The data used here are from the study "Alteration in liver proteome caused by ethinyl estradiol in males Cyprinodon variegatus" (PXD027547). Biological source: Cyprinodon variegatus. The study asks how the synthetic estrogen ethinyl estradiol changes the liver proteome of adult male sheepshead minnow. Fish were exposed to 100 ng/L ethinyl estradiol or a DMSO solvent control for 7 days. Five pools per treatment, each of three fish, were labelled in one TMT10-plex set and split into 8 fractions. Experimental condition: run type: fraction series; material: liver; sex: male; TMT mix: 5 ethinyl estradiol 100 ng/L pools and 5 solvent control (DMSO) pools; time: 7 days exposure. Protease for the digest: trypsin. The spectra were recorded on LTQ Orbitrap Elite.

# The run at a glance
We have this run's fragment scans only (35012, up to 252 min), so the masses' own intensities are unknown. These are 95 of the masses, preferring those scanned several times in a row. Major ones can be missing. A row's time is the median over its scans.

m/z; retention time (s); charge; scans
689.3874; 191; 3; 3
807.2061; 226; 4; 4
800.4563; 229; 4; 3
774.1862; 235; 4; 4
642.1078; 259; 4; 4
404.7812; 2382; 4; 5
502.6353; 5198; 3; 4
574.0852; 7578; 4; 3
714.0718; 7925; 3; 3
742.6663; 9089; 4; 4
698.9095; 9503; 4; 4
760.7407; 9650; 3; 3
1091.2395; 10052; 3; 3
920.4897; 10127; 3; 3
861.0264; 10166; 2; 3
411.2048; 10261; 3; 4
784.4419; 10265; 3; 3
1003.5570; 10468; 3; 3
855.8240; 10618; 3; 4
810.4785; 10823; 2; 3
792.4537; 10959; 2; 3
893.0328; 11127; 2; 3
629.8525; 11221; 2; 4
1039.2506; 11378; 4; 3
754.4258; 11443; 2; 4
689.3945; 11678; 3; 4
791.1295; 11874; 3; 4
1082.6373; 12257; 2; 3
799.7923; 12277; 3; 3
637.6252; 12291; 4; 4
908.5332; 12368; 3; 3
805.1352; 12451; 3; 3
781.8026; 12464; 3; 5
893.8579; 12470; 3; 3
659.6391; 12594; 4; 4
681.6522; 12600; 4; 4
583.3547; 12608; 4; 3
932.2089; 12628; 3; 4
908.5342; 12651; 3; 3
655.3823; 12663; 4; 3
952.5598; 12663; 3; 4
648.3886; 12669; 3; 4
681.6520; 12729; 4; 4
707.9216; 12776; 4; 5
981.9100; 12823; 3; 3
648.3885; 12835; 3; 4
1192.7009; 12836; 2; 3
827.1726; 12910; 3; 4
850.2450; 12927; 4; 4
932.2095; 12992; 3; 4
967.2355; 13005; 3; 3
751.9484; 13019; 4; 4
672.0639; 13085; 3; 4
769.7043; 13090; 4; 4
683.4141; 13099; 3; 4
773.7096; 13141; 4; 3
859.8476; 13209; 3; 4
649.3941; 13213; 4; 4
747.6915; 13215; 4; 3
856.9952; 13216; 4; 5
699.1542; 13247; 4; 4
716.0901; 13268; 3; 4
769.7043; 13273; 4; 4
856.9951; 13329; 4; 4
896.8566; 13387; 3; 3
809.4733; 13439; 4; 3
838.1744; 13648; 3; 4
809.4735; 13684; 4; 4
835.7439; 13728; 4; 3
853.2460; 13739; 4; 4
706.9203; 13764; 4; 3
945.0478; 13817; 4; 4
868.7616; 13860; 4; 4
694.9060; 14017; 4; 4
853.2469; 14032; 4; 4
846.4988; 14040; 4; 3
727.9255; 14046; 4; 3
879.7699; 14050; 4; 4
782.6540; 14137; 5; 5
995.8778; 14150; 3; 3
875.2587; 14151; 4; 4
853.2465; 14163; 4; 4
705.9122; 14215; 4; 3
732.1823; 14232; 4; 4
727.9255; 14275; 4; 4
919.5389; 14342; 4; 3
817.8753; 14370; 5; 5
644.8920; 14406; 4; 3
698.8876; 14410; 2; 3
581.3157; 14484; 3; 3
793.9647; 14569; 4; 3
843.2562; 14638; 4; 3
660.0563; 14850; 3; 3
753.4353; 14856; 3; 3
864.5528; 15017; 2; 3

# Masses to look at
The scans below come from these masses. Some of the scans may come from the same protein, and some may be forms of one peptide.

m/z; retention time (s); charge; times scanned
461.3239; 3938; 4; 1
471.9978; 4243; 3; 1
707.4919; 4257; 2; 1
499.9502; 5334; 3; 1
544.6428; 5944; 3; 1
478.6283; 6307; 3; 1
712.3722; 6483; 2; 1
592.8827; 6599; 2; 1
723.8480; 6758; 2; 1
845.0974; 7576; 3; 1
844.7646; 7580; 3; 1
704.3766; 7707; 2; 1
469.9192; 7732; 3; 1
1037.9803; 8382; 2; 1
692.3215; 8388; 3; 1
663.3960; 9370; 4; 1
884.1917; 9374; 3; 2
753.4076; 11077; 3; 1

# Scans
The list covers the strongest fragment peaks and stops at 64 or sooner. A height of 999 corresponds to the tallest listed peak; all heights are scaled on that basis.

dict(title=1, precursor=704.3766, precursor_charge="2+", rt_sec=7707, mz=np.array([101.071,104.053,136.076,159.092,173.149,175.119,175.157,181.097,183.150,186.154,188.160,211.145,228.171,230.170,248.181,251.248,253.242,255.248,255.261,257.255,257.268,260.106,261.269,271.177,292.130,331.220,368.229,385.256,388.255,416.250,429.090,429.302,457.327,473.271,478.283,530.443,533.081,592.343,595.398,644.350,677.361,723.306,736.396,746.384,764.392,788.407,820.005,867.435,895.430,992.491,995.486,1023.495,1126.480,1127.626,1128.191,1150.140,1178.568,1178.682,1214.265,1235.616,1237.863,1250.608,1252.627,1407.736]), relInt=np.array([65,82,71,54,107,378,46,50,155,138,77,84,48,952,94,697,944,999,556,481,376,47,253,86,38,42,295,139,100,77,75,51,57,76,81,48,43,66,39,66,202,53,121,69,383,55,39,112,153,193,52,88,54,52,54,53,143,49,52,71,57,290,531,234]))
Fragment matches: 175.119 [y1 +R], 385.256 [y3 +PI], 644.350 [y5 +MQ], 788.407 [y7 +GS], 992.491 [y9 +GF], 416.250 [b1 +[+229.1629]-W], 473.271 [b2 +G], 677.361 [b4 +FG], 764.392 [b5 +S], 895.430 [b6 +M], 1023.495 [b7 +Q], 271.177 [y2-NH3], 368.229 [y3-NH3], 746.384 [b5-H2O], 388.255 [a1], 592.343 [a3], 736.396 [a5], 867.435 [a6], 1407.736 [precursor], 292.130 [internal FGS], 101.071 [immonium Q], 104.053 [immonium M], 159.092 [immonium W], 230.170 [cleaved tag]
ID: [+229.1629]-WGFGSMQPIR - 99%
From: Cytochrome P450 family 8 subfamily B member 1, tandem duplicate 2 (A0A3Q2ECB1)

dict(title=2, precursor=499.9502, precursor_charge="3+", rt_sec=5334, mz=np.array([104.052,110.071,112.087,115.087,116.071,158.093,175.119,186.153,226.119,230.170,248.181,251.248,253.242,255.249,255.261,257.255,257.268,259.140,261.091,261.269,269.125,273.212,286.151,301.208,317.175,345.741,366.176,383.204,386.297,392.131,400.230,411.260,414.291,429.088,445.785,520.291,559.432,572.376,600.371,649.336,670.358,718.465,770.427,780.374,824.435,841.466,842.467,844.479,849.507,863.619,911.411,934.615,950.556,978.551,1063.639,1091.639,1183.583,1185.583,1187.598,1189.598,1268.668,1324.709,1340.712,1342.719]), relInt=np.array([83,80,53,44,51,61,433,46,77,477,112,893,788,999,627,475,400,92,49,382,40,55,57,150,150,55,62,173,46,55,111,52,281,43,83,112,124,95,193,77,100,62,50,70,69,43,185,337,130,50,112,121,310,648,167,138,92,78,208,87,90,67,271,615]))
Fragment matches: 175.119 [y1 +R], 520.291 [y4 +IMT], 649.336 [y5 +E], 780.374 [y6 +M], 911.411 [y7 +M], 718.465 [b2 +[+229.1629]-K[+229.1629]M], 849.507 [b3 +M], 978.551 [b4 +E], 1091.639 [b5 +I], 158.093 [y1-NH3], 259.140 [y2-NH3], 559.432 [a1], 950.556 [a4], 1063.639 [a5], 104.052 [immonium M], 112.087 [immonium R-NH3], 230.170 [cleaved tag]
ID: [+229.1629]-K[+229.1629]MMEIMTR - 99%
From: Small ribosomal subunit protein eS1 (RPS3A, A0A3Q2DBU0)

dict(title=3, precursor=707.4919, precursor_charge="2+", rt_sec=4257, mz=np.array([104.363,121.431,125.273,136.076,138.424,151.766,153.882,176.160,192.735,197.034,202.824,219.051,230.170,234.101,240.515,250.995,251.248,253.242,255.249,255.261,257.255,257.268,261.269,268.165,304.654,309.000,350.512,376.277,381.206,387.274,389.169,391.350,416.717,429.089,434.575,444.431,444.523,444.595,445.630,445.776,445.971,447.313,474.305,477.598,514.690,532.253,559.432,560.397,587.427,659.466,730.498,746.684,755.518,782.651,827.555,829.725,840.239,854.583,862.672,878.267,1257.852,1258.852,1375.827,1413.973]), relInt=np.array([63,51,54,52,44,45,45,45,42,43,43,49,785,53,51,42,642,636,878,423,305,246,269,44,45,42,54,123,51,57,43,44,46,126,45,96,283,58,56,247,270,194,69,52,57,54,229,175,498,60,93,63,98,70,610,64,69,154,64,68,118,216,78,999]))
Fragment matches: 376.277 [y1 +K[+229.1629]], 447.313 [y2 +A], 560.397 [y3 +I], 659.466 [y4 +V], 730.498 [y5 +A], 827.555 [y6 +P], 587.427 [b1 +[+229.1629]-K[+229.1629]], 755.518 [b3 +PA], 854.583 [b4 +V], 559.432 [a1], 1413.973 [precursor], 268.165 [internal PAV], 230.170 [cleaved tag]
ID: [+229.1629]-K[+229.1629]PAVIAK[+229.1629] - 99%
From: Eukaryotic translation elongation factor 1 delta a (guanine nucleotide exchange protein) (A0A3Q2C7E1)

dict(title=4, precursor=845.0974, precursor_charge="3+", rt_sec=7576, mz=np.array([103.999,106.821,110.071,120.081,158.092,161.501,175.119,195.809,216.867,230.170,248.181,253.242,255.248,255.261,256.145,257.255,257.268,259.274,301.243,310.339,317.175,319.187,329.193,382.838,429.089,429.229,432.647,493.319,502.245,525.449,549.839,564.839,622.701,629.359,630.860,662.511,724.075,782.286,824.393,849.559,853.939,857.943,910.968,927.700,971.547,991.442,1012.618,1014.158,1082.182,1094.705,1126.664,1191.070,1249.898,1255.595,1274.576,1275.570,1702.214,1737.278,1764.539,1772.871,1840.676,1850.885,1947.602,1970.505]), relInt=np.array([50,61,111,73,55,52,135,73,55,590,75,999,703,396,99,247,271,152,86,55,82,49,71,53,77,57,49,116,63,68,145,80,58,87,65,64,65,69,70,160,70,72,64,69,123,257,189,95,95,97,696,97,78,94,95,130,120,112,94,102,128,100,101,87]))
Fragment matches: 175.119 [y1 +R], 329.193 [y3 +PG], 991.442 [y10], 1274.576 [y12 +PW], 849.559 [b3 +[+229.1629]-VK[+229.1629]Y], 1012.618 [b4 +Y], 1126.664 [b5 +N], 629.359 [b6 2+ +M], 158.092 [y1-NH3], 301.243 [a1], 230.170 [cleaved tag], 1275.570 [y12 M+1]
ID: [+229.1629]-VK[+229.1629]YYNMPWGAGVSMC[+57.0215]PGR via the M+2 peak - 80%
From: Cytochrome P450 family 8 subfamily B member 1, tandem duplicate 2 (A0A3Q2ECB1), if the peptide is right

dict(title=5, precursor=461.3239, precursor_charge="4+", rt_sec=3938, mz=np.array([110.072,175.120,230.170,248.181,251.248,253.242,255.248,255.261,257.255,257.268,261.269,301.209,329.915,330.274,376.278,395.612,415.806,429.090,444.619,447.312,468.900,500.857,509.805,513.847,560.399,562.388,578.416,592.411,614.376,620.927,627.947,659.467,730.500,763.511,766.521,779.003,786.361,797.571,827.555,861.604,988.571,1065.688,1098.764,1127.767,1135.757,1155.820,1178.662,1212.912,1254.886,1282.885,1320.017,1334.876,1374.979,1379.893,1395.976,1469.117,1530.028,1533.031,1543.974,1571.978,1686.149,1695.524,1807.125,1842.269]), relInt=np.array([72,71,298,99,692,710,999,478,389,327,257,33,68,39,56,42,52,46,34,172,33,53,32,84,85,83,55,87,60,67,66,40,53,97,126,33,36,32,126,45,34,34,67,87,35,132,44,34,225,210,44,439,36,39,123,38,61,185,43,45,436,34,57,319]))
Relative to scan 3, this peptide measures about 428.30 Da heavier. Shared peaks include that scan's y1, y2, y3, y4, y5 and y6. Moved by the same mass: scan 3's b4 to 1282.885 (b6 here).
Fragment matches: 376.278 [y1 +K[+229.1629]], 447.312 [y2 +A], 560.399 [y3 +I], 659.467 [y4 +V], 730.500 [y5 +A], 827.555 [y6 +P], 395.612 [y7 3+ +K[+229.1629]], 301.209 [b1 +[+229.1629]-A], 592.411 [b5 2+], 1282.885 [b6 +V], 1395.976 [b7 +I], 1254.886 [a6], 1842.269 [precursor], 230.170 [cleaved tag]
ID: [+229.1629]-AK[+229.1629]K[+229.1629]PAVIAK[+229.1629] - 90%
From: Eukaryotic translation elongation factor 1 delta a (guanine nucleotide exchange protein) (A0A3Q2C7E1)

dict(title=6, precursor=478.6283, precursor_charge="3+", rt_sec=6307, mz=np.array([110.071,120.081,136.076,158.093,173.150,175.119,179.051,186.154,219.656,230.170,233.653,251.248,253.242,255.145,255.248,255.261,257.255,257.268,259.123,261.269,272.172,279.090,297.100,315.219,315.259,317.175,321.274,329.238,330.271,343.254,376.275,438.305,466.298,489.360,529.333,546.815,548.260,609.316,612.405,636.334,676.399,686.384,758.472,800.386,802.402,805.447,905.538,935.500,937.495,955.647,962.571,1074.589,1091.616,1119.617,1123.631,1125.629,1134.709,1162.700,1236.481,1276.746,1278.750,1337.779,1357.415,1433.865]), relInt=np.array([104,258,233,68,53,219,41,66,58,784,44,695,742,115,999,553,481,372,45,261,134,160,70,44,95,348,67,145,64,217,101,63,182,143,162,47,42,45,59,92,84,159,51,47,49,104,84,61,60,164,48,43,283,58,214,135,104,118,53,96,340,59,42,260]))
Fragment matches: 175.119 [y1 +R], 272.172 [y2 +P], 315.219 [y3 2+ +K[+229.1629]], 758.472 [y4 +E], 905.538 [y5 +F], 1091.616 [y6 +W], 343.254 [b1 +[+229.1629]-I], 529.333 [b2 +W], 676.399 [b3 +F], 805.447 [b4 +E], 1162.700 [b5 +K[+229.1629]], 158.093 [y1-NH3], 255.145 [y2-NH3], 612.405 [y3-NH3], 1074.589 [y6-NH3], 315.259 [a1], 1134.709 [a5], 1433.865 [precursor], 120.081 [immonium F], 230.170 [cleaved tag]
ID: [+229.1629]-IWFEK[+229.1629]PR - 99%
From: a variant or close relative of Eukaryotic translation elongation factor 1 delta a (guanine nucleotide exchange protein) (A0A3Q2C7E1)

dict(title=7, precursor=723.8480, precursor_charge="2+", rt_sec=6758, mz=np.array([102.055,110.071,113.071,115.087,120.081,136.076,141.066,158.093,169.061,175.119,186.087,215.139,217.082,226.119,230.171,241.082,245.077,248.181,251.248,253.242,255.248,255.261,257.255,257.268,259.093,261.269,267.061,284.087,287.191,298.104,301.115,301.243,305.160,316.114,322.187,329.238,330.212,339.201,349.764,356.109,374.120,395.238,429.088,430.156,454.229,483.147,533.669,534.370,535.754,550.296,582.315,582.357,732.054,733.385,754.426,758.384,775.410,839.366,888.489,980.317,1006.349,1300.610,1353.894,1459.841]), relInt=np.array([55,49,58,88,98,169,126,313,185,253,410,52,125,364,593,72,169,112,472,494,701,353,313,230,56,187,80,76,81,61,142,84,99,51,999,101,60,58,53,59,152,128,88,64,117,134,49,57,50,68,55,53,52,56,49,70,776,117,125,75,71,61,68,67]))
Fragment matches: 175.119 [y1 +R], 322.187 [y2 +F], 550.296 [y4 +ID], 775.410 [y6 +PQ], 888.489 [y7 +I], 186.087 [b2 +NA], 301.115 [b3 +D], 430.156 [b4 +E], 305.160 [y2-NH3], 758.384 [y6-NH3], 169.061 [b2-NH3], 284.087 [b3-NH3], 158.093 [a2], 298.104 [internal ADE-H2O], 316.114 [internal ADE], 339.201 [internal IPQ], 356.109 [internal DEE-H2O], 374.120 [internal DEE], 454.229 [internal PQID], 102.055 [immonium E], 120.081 [immonium F]
ID: NADEEIPQIDFR - 99%
From: Cytochrome P450 family 8 subfamily B member 1, tandem duplicate 2 (A0A3Q2ECB1)

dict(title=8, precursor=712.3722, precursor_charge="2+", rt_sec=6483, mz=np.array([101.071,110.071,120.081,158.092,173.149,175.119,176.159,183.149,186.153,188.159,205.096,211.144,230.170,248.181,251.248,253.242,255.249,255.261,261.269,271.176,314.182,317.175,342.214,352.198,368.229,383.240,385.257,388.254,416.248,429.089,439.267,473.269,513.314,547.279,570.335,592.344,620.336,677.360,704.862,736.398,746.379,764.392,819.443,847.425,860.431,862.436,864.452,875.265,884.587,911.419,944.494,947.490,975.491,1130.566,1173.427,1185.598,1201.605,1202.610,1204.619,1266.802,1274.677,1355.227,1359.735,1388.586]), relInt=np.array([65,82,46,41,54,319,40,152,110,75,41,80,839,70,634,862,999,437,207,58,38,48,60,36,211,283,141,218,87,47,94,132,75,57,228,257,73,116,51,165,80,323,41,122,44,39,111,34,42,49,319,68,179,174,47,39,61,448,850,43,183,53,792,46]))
Compared with scan 1, this peptide measures about 15.99 Da heavier. Shared peaks include that scan's b1, b2, b4, b5, y1 and y3. Shifted by that mass: scan 1's b6 to 911.419.
Fragment matches: 175.119 [y1 +R], 385.257 [y3 +PI], 513.314 [y4 +Q], 416.248 [b1 +[+229.1629]-W], 473.269 [b2 +G], 620.336 [b3 +F], 677.360 [b4 +G], 764.392 [b5 +S], 911.419 [b6 +M[+15.9949]], 158.092 [y1-NH3], 271.176 [y2-NH3], 368.229 [y3-NH3], 944.494 [y9-CH4SO], 746.379 [b5-H2O], 847.425 [b6-CH4SO], 975.491 [b7-CH4SO], 388.254 [a1], 592.344 [a3], 736.398 [a5], 101.071 [immonium Q], 120.081 [immonium F], 230.170 [cleaved tag]
ID: [+229.1629]-WGFGSM[+15.9949]QPIR - 99%
From: Cytochrome P450 family 8 subfamily B member 1, tandem duplicate 2 (A0A3Q2ECB1)

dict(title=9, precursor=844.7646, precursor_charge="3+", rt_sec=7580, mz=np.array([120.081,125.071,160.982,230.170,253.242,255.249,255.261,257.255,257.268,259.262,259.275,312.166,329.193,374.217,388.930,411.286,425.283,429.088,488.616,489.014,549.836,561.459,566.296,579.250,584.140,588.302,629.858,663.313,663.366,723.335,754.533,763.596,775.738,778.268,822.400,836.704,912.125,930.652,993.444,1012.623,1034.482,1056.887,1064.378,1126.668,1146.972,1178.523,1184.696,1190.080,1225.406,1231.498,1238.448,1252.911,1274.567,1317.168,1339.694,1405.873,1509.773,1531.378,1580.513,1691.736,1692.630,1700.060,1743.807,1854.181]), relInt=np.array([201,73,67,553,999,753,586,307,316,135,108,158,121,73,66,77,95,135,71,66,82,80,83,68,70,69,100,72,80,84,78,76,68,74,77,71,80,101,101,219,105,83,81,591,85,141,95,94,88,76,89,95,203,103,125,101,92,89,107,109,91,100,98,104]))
Fragment matches: 329.193 [y3 +PGR], 1274.567 [y12], 425.283 [b3 2+ +[+229.1629]-VK[+229.1629]Y], 1012.623 [b4 +Y], 1126.668 [b5 +N], 312.166 [y3-NH3], 230.170 [cleaved tag]
ID: [+229.1629]-VK[+229.1629]YYNMPWGAGVSMC[+57.0215]PGR via the M+1 peak - 65%
From: Cytochrome P450 family 8 subfamily B member 1, tandem duplicate 2 (A0A3Q2ECB1), if the peptide is right

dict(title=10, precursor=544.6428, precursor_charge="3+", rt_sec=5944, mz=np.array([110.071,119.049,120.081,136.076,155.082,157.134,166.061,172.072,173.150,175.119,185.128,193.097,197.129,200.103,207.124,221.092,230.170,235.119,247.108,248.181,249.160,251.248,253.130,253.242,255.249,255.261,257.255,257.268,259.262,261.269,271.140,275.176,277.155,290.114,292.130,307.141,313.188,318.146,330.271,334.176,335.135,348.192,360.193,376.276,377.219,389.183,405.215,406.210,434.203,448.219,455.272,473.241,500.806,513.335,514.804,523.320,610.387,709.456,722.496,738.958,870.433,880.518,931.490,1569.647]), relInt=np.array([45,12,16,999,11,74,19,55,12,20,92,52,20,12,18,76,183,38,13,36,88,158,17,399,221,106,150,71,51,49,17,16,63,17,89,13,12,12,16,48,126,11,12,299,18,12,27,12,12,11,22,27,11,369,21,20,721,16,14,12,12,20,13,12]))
Fragment matches: 376.276 [y1 +K[+229.1629]], 513.335 [y2 +H], 610.387 [y3 +P], 709.456 [y4 +V], 880.518 [y6 +GN], 292.130 [b3 +AGY], 405.215 [b4 +L], 377.219 [a4], 157.134 [internal LA-CO], 172.072 [internal GN], 185.128 [internal LA], 193.097 [internal GY-CO], 197.129 [internal VP], 207.124 [internal PH-CO], 221.092 [internal GY], 235.119 [internal PH], 249.160 [internal YL-CO], 271.140 [internal GNV], 277.155 [internal YL], 334.176 [internal GYL], 335.135 [internal YGN], 348.192 [internal YLA], 434.203 [internal YGNV], 448.219 [internal LYGN], 110.071 [immonium H], 136.076 [immonium Y], 230.170 [cleaved tag]
ID: AGYLALYGNVPHK[+229.1629] - 99%
From: Cytochrome P450 family 8 subfamily B member 1, tandem duplicate 2 (A0A3Q2ECB1)

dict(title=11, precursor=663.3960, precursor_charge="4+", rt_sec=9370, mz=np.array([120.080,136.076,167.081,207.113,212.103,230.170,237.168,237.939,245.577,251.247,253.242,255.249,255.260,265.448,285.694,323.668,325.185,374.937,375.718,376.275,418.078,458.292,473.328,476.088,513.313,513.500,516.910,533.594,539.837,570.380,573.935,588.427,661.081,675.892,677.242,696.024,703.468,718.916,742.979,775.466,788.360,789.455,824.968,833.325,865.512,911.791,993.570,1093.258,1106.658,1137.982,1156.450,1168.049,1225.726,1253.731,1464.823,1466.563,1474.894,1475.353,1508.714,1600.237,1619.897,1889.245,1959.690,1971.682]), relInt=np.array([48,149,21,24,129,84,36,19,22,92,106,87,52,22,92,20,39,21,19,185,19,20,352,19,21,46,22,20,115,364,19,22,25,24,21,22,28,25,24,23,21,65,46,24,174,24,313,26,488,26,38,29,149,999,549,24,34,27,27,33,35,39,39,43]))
Fragment matches: 376.275 [y1 +K[+229.1629]], 473.328 [y2 +P], 237.168 [y2 2+], 570.380 [y3 +P], 285.694 [y3 2+], 865.512 [b3 +[+229.1629]-K[+229.1629]YD], 993.570 [b4 +Q], 1106.658 [b5 +L], 1253.731 [b6 +F], 675.892 [b7 2+ +P], 1464.823 [b8 +N], 789.455 [b9 2+ +L], 824.968 [b10 2+ +A], 1225.726 [a6], 212.103 [internal PN], 325.185 [internal PNL], 120.080 [immonium F], 136.076 [immonium Y], 230.170 [cleaved tag]
ID: [+229.1629]-K[+229.1629]YDQLFPNLAYGVLPPK[+229.1629] - 99%
From: Cytochrome P450 family 8 subfamily B member 1, tandem duplicate 2 (A0A3Q2ECB1)

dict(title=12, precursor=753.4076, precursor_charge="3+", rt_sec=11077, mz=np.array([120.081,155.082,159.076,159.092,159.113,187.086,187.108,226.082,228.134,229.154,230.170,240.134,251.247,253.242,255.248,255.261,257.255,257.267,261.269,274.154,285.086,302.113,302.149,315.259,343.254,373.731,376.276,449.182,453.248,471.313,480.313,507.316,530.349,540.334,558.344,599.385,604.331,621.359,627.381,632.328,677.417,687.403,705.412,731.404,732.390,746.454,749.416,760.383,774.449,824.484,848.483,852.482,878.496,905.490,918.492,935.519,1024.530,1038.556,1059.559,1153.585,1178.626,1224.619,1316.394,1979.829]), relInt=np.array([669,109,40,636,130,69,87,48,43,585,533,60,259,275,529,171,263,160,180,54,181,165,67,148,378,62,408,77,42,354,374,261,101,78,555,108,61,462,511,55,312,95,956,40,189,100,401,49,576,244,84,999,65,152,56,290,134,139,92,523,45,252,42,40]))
Fragment matches: 376.276 [y1 +K[+229.1629]], 507.316 [y2 +M], 621.359 [y3 +N], 749.416 [y4 +Q], 848.483 [y5 +V], 935.519 [y6 +S], 343.254 [b1 +[+229.1629]-L], 471.313 [b2 +Q], 558.344 [b3 +S], 705.412 [b4 +F], 852.482 [b5 +F], 1038.556 [b6 +W], 1153.585 [b7 +D], 1224.619 [b8 +A], 604.331 [y3-NH3], 731.404 [y4-H2O], 732.390 [y4-NH3], 918.492 [y6-NH3], 540.334 [b3-H2O], 687.403 [b4-H2O], 315.259 [a1], 530.349 [a3], 677.417 [a4], 824.484 [a5], 159.113 [internal VS-CO], 187.108 [internal VS], 228.134 [internal VQ], 302.113 [internal WD], 449.182 [internal FWD], 120.081 [immonium F], 159.092 [immonium W], 230.170 [cleaved tag]
ID: [+229.1629]-LQSFFWDAVSVQNMK[+229.1629] - 99%
From: Cytochrome P450 family 8 subfamily B member 1, tandem duplicate 2 (A0A3Q2ECB1)

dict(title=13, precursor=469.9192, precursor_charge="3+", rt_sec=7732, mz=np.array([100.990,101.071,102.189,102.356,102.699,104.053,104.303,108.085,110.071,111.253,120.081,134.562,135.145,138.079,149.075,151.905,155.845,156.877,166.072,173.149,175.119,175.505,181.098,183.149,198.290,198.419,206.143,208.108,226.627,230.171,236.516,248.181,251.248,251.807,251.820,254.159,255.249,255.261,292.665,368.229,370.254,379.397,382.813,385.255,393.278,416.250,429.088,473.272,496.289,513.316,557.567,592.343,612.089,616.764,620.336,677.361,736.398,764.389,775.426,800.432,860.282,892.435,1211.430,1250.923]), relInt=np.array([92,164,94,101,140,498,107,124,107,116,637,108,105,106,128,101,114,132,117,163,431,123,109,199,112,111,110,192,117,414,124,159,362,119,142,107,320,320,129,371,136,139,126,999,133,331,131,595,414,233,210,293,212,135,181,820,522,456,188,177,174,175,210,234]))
Same neutral mass as scan 1, at another charge and at about the same time. The peaks in common include scan 1's b1, b2, b4, b5, y1 and y3.
Fragment matches: 175.119 [y1 +R], 385.255 [y3 +PI], 513.316 [y4 +Q], 416.250 [b1 +[+229.1629]-W], 473.272 [b2 +G], 620.336 [b3 +F], 677.361 [b4 +G], 764.389 [b5 +S], 368.229 [y3-NH3], 496.289 [y4-NH3], 592.343 [a3], 736.398 [a5], 101.071 [immonium Q], 104.053 [immonium M], 120.081 [immonium F], 230.171 [cleaved tag]
ID: [+229.1629]-WGFGSMQPIR - 99%
From: Cytochrome P450 family 8 subfamily B member 1, tandem duplicate 2 (A0A3Q2ECB1)

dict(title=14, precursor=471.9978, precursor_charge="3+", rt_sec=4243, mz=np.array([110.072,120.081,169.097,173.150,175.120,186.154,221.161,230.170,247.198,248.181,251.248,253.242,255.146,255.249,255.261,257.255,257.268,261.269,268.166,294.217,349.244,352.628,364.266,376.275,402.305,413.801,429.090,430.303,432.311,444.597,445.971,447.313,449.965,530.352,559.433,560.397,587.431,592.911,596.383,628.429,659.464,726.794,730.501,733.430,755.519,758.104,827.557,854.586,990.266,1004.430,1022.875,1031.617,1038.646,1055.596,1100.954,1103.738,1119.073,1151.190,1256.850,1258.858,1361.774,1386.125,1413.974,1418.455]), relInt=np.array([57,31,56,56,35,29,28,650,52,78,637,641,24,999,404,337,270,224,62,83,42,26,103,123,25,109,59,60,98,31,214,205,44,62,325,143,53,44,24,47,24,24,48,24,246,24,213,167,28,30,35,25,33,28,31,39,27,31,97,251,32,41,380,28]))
Same neutral mass as scan 3, at another charge and at about the same time. Recurring here: that scan's b3, b4, y1, y2, y3, y4, y5 and y6.
Fragment matches: 376.275 [y1 +K[+229.1629]], 447.313 [y2 +A], 560.397 [y3 +I], 659.464 [y4 +V], 730.501 [y5 +A], 827.557 [y6 +P], 587.431 [b1 +[+229.1629]-K[+229.1629]], 294.217 [b1 2+], 755.519 [b3 +PA], 854.586 [b4 +V], 559.433 [a1], 1413.974 [precursor], 230.170 [cleaved tag]
ID: [+229.1629]-K[+229.1629]PAVIAK[+229.1629] - 99%
From: Eukaryotic translation elongation factor 1 delta a (guanine nucleotide exchange protein) (A0A3Q2C7E1)

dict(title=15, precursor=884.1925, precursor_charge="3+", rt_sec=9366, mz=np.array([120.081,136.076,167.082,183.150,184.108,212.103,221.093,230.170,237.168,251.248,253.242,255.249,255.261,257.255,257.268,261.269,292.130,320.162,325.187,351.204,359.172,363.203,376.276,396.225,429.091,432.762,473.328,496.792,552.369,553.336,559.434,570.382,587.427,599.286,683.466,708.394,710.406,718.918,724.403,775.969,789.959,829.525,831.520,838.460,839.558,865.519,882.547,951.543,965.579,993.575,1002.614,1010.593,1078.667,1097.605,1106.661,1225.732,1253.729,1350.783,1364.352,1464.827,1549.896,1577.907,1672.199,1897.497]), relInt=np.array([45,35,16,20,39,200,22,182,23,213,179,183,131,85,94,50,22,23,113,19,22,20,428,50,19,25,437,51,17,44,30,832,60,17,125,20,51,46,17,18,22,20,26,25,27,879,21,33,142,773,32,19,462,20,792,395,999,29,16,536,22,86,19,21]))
The same neutral mass as scan 11, in a different charge state and at about the same time. The peaks in common include that scan's b4, b5, b6, b8, y1, y2, y2 2+ and y3.
Fragment matches: 376.276 [y1 +K[+229.1629]], 473.328 [y2 +P], 237.168 [y2 2+], 570.382 [y3 +P], 683.466 [y4 +L], 839.558 [y6 +GV], 1002.614 [y7 +Y], 587.427 [b1 +[+229.1629]-K[+229.1629]], 865.519 [b3 +YD], 993.575 [b4 +Q], 1106.661 [b5 +L], 1253.729 [b6 +F], 1350.783 [b7 +P], 1464.827 [b8 +N], 1577.907 [b9 +L], 552.369 [y3-H2O], 724.403 [b8-NH3 2+], 559.434 [a1], 965.579 [a4], 1078.667 [a5], 1225.732 [a6], 184.108 [internal PN-CO], 212.103 [internal PN], 221.093 [internal YG], 292.130 [internal AYG], 320.162 [internal YGV], 325.187 [internal PNL], 359.172 [internal FPN], 396.225 [internal PNLA], 120.081 [immonium F], 136.076 [immonium Y], 230.170 [cleaved tag]
ID: [+229.1629]-K[+229.1629]YDQLFPNLAYGVLPPK[+229.1629] - 99%
From: Cytochrome P450 family 8 subfamily B member 1, tandem duplicate 2 (A0A3Q2ECB1)

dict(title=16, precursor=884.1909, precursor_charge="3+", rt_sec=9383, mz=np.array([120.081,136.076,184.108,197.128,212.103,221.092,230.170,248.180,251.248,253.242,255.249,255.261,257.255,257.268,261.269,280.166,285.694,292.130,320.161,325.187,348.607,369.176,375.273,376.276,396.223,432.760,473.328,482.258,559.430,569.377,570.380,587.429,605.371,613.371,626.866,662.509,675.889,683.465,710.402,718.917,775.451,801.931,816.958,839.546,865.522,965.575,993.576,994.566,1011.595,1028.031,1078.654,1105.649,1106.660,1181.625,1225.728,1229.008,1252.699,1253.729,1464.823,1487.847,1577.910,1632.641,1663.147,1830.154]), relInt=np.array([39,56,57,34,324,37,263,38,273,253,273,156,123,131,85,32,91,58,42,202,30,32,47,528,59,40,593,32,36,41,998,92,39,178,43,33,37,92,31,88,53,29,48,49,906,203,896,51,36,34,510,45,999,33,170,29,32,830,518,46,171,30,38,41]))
Same neutral mass as scan 11, at another charge and at about the same time. Shared peaks include that scan's b5, b6, b7 2+, b8, y1, y2, y3 and y3 2+.
Fragment matches: 376.276 [y1 +K[+229.1629]], 473.328 [y2 +P], 570.380 [y3 +P], 285.694 [y3 2+], 683.465 [y4 +L], 587.429 [b1 +[+229.1629]-K[+229.1629]], 865.522 [b3 +YD], 993.576 [b4 +Q], 1106.660 [b5 +L], 1253.729 [b6 +F], 675.889 [b7 2+ +P], 1464.823 [b8 +N], 1577.910 [b9 +L], 559.430 [a1], 965.575 [a4], 1225.728 [a6], 184.108 [internal PN-CO], 212.103 [internal PN], 221.092 [internal YG], 292.130 [internal AYG], 320.161 [internal YGV], 325.187 [internal PNL], 396.223 [internal PNLA], 120.081 [immonium F], 136.076 [immonium Y], 230.170 [cleaved tag]
ID: [+229.1629]-K[+229.1629]YDQLFPNLAYGVLPPK[+229.1629] - 99%
From: Cytochrome P450 family 8 subfamily B member 1, tandem duplicate 2 (A0A3Q2ECB1)

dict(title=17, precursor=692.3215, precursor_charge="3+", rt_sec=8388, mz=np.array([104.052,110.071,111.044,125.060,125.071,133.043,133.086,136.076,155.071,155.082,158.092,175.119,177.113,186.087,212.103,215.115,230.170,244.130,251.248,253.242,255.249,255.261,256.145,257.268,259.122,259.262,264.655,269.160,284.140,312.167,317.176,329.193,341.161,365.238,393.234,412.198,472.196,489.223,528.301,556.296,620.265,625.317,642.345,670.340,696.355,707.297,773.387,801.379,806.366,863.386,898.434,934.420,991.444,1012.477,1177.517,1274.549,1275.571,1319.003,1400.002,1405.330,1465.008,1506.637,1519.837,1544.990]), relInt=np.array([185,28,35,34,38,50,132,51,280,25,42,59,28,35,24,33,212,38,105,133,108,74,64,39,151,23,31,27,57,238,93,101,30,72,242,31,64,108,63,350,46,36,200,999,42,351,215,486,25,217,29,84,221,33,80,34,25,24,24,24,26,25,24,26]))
Fragment matches: 175.119 [y1 +R], 329.193 [y3 +PG], 489.223 [y4 +C[+57.0215]], 620.265 [y5 +M], 707.297 [y6 +S], 806.366 [y7 +V], 863.386 [y8 +G], 934.420 [y9 +A], 991.444 [y10 +G], 1177.517 [y11 +W], 393.234 [b1 +[+229.1629]-Y], 556.296 [b2 +Y], 670.340 [b3 +N], 801.379 [b4 +M], 898.434 [b5 +P], 158.092 [y1-NH3], 215.115 [y2-NH3], 312.167 [y3-NH3], 472.196 [y4-NH3], 365.238 [a1], 528.301 [a2], 642.345 [a3], 773.387 [a4], 155.082 [internal PG], 186.087 [internal GAG], 244.130 [internal GVS], 256.145 [internal PW-CO], 284.140 [internal PW], 341.161 [internal PWG], 412.198 [internal PWGA], 104.052 [immonium M], 133.043 [immonium C(cam)], 136.076 [immonium Y], 230.170 [cleaved tag]
ID: [+229.1629]-YYNMPWGAGVSMC[+57.0215]PGR - 99%
From: Cytochrome P450 family 8 subfamily B member 1, tandem duplicate 2 (A0A3Q2ECB1)

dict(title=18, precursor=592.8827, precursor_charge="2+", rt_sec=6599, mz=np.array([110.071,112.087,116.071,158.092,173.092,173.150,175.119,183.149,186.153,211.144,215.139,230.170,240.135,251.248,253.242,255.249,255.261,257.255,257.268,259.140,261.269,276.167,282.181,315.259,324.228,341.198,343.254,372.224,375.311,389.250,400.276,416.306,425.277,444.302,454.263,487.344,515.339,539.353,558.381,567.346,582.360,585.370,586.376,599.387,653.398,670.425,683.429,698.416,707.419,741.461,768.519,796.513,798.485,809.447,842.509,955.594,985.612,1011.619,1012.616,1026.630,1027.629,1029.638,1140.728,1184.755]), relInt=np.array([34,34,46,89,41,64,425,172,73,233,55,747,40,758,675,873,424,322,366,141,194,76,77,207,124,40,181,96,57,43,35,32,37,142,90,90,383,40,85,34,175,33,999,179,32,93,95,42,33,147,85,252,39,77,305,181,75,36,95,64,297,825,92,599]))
Fragment matches: 175.119 [y1 +R], 276.167 [y2 +T], 389.250 [y3 +L], 599.387 [y5 +PL], 670.425 [y6 +A], 741.461 [y7 +A], 842.509 [y8 +T], 343.254 [b1 +[+229.1629]-L], 444.302 [b2 +T], 515.339 [b3 +A], 586.376 [b4 +A], 683.429 [b5 +P], 796.513 [b6 +L], 158.092 [y1-NH3], 259.140 [y2-NH3], 372.224 [y3-NH3], 582.360 [y5-NH3], 653.398 [y6-NH3], 315.259 [a1], 416.306 [a2], 487.344 [a3], 558.381 [a4], 768.519 [a6], 1184.755 [precursor], 240.135 [internal AAP], 282.181 [internal APL], 324.228 [internal PLL], 425.277 [internal PLLT], 112.087 [immonium R-NH3], 230.170 [cleaved tag]
ID: [+229.1629]-LTAAPLLTR - 99%
From: Cytochrome P450 family 8 subfamily B member 1, tandem duplicate 2 (A0A3Q2ECB1)

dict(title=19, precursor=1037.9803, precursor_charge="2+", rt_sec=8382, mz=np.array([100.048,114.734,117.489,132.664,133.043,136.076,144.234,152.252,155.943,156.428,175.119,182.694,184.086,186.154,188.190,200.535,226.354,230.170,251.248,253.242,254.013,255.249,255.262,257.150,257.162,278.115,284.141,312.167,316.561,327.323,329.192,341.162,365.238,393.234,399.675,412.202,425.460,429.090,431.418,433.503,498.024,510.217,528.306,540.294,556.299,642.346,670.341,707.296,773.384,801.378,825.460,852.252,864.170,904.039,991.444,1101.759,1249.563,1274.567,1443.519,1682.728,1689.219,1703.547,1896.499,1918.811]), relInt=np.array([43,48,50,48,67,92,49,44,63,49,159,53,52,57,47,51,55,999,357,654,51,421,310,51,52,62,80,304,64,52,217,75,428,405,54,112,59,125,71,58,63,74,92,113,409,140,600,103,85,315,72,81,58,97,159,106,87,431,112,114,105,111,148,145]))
Same neutral mass as scan 17, at another charge and at about the same time. Recurring here: that scan's b1, b2, b3, b4, y1, y3, y6 and y10.
Fragment matches: 175.119 [y1 +R], 329.192 [y3 +PG], 707.296 [y6 +SMC[+57.0215]], 991.444 [y10], 1274.567 [y12 +PW], 1682.728 [y15 +YNM], 393.234 [b1 +[+229.1629]-Y], 556.299 [b2 +Y], 670.341 [b3 +N], 801.378 [b4 +M], 312.167 [y3-NH3], 365.238 [a1], 528.306 [a2], 642.346 [a3], 773.384 [a4], 278.115 [internal YN], 284.141 [internal PW], 341.162 [internal PWG], 133.043 [immonium C(cam)], 136.076 [immonium Y], 230.170 [cleaved tag]
ID: [+229.1629]-YYNMPWGAGVSMC[+57.0215]PGR - 99%
From: Cytochrome P450 family 8 subfamily B member 1, tandem duplicate 2 (A0A3Q2ECB1)

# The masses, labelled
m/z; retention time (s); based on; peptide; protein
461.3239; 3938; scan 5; [+229.1629]-AK[+229.1629]K[+229.1629]PAVIAK[+229.1629]; Eukaryotic translation elongation factor 1 delta a (guanine nucleotide exchange protein) (A0A3Q2C7E1)
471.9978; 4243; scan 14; [+229.1629]-K[+229.1629]PAVIAK[+229.1629]; Eukaryotic translation elongation factor 1 delta a (guanine nucleotide exchange protein) (A0A3Q2C7E1)
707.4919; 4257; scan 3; [+229.1629]-K[+229.1629]PAVIAK[+229.1629]; Eukaryotic translation elongation factor 1 delta a (guanine nucleotide exchange protein) (A0A3Q2C7E1)
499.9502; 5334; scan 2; [+229.1629]-K[+229.1629]MMEIMTR; RPS3A
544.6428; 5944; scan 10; AGYLALYGNVPHK[+229.1629]; Cytochrome P450 family 8 subfamily B member 1, tandem duplicate 2 (A0A3Q2ECB1)
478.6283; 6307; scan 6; [+229.1629]-IWFEK[+229.1629]PR; a variant or close relative of Eukaryotic translation elongation factor 1 delta a (guanine nucleotide exchange protein) (A0A3Q2C7E1)
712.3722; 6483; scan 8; [+229.1629]-WGFGSM[+15.9949]QPIR; Cytochrome P450 family 8 subfamily B member 1, tandem duplicate 2 (A0A3Q2ECB1)
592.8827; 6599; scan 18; [+229.1629]-LTAAPLLTR; Cytochrome P450 family 8 subfamily B member 1, tandem duplicate 2 (A0A3Q2ECB1)
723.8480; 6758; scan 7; NADEEIPQIDFR; Cytochrome P450 family 8 subfamily B member 1, tandem duplicate 2 (A0A3Q2ECB1)
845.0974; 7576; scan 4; [+229.1629]-VK[+229.1629]YYNMPWGAGVSMC[+57.0215]PGR via the M+2 peak (uncertain); Cytochrome P450 family 8 subfamily B member 1, tandem duplicate 2 (A0A3Q2ECB1), if the peptide is right
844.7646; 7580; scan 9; [+229.1629]-VK[+229.1629]YYNMPWGAGVSMC[+57.0215]PGR via the M+1 peak (uncertain); Cytochrome P450 family 8 subfamily B member 1, tandem duplicate 2 (A0A3Q2ECB1), if the peptide is right
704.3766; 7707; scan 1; [+229.1629]-WGFGSMQPIR; Cytochrome P450 family 8 subfamily B member 1, tandem duplicate 2 (A0A3Q2ECB1)
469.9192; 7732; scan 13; [+229.1629]-WGFGSMQPIR; Cytochrome P450 family 8 subfamily B member 1, tandem duplicate 2 (A0A3Q2ECB1)
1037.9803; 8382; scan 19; [+229.1629]-YYNMPWGAGVSMC[+57.0215]PGR; Cytochrome P450 family 8 subfamily B member 1, tandem duplicate 2 (A0A3Q2ECB1)
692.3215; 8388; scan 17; [+229.1629]-YYNMPWGAGVSMC[+57.0215]PGR; Cytochrome P450 family 8 subfamily B member 1, tandem duplicate 2 (A0A3Q2ECB1)
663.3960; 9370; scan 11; [+229.1629]-K[+229.1629]YDQLFPNLAYGVLPPK[+229.1629]; Cytochrome P450 family 8 subfamily B member 1, tandem duplicate 2 (A0A3Q2ECB1)
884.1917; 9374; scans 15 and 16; [+229.1629]-K[+229.1629]YDQLFPNLAYGVLPPK[+229.1629]; Cytochrome P450 family 8 subfamily B member 1, tandem duplicate 2 (A0A3Q2ECB1)
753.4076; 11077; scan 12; [+229.1629]-LQSFFWDAVSVQNMK[+229.1629]; Cytochrome P450 family 8 subfamily B member 1, tandem duplicate 2 (A0A3Q2ECB1)

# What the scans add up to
- Scans 1, 7, 8, 10, 11, 12, 13, 15, 16, 17, 18 and 19: 7 peptides of Cytochrome P450 family 8 subfamily B member 1, tandem duplicate 2 (A0A3Q2ECB1). These scans cover residues 189-201, 226-242, 250-264, 371-379, 449-464, 488-499 and 501-510 of its 520 residues. Scans 4 and 9 may belong here too.
- Scans 3, 5, 6 and 14: 3 peptides of Eukaryotic translation elongation factor 1 delta a (guanine nucleotide exchange protein) (A0A3Q2C7E1) or of its close relatives.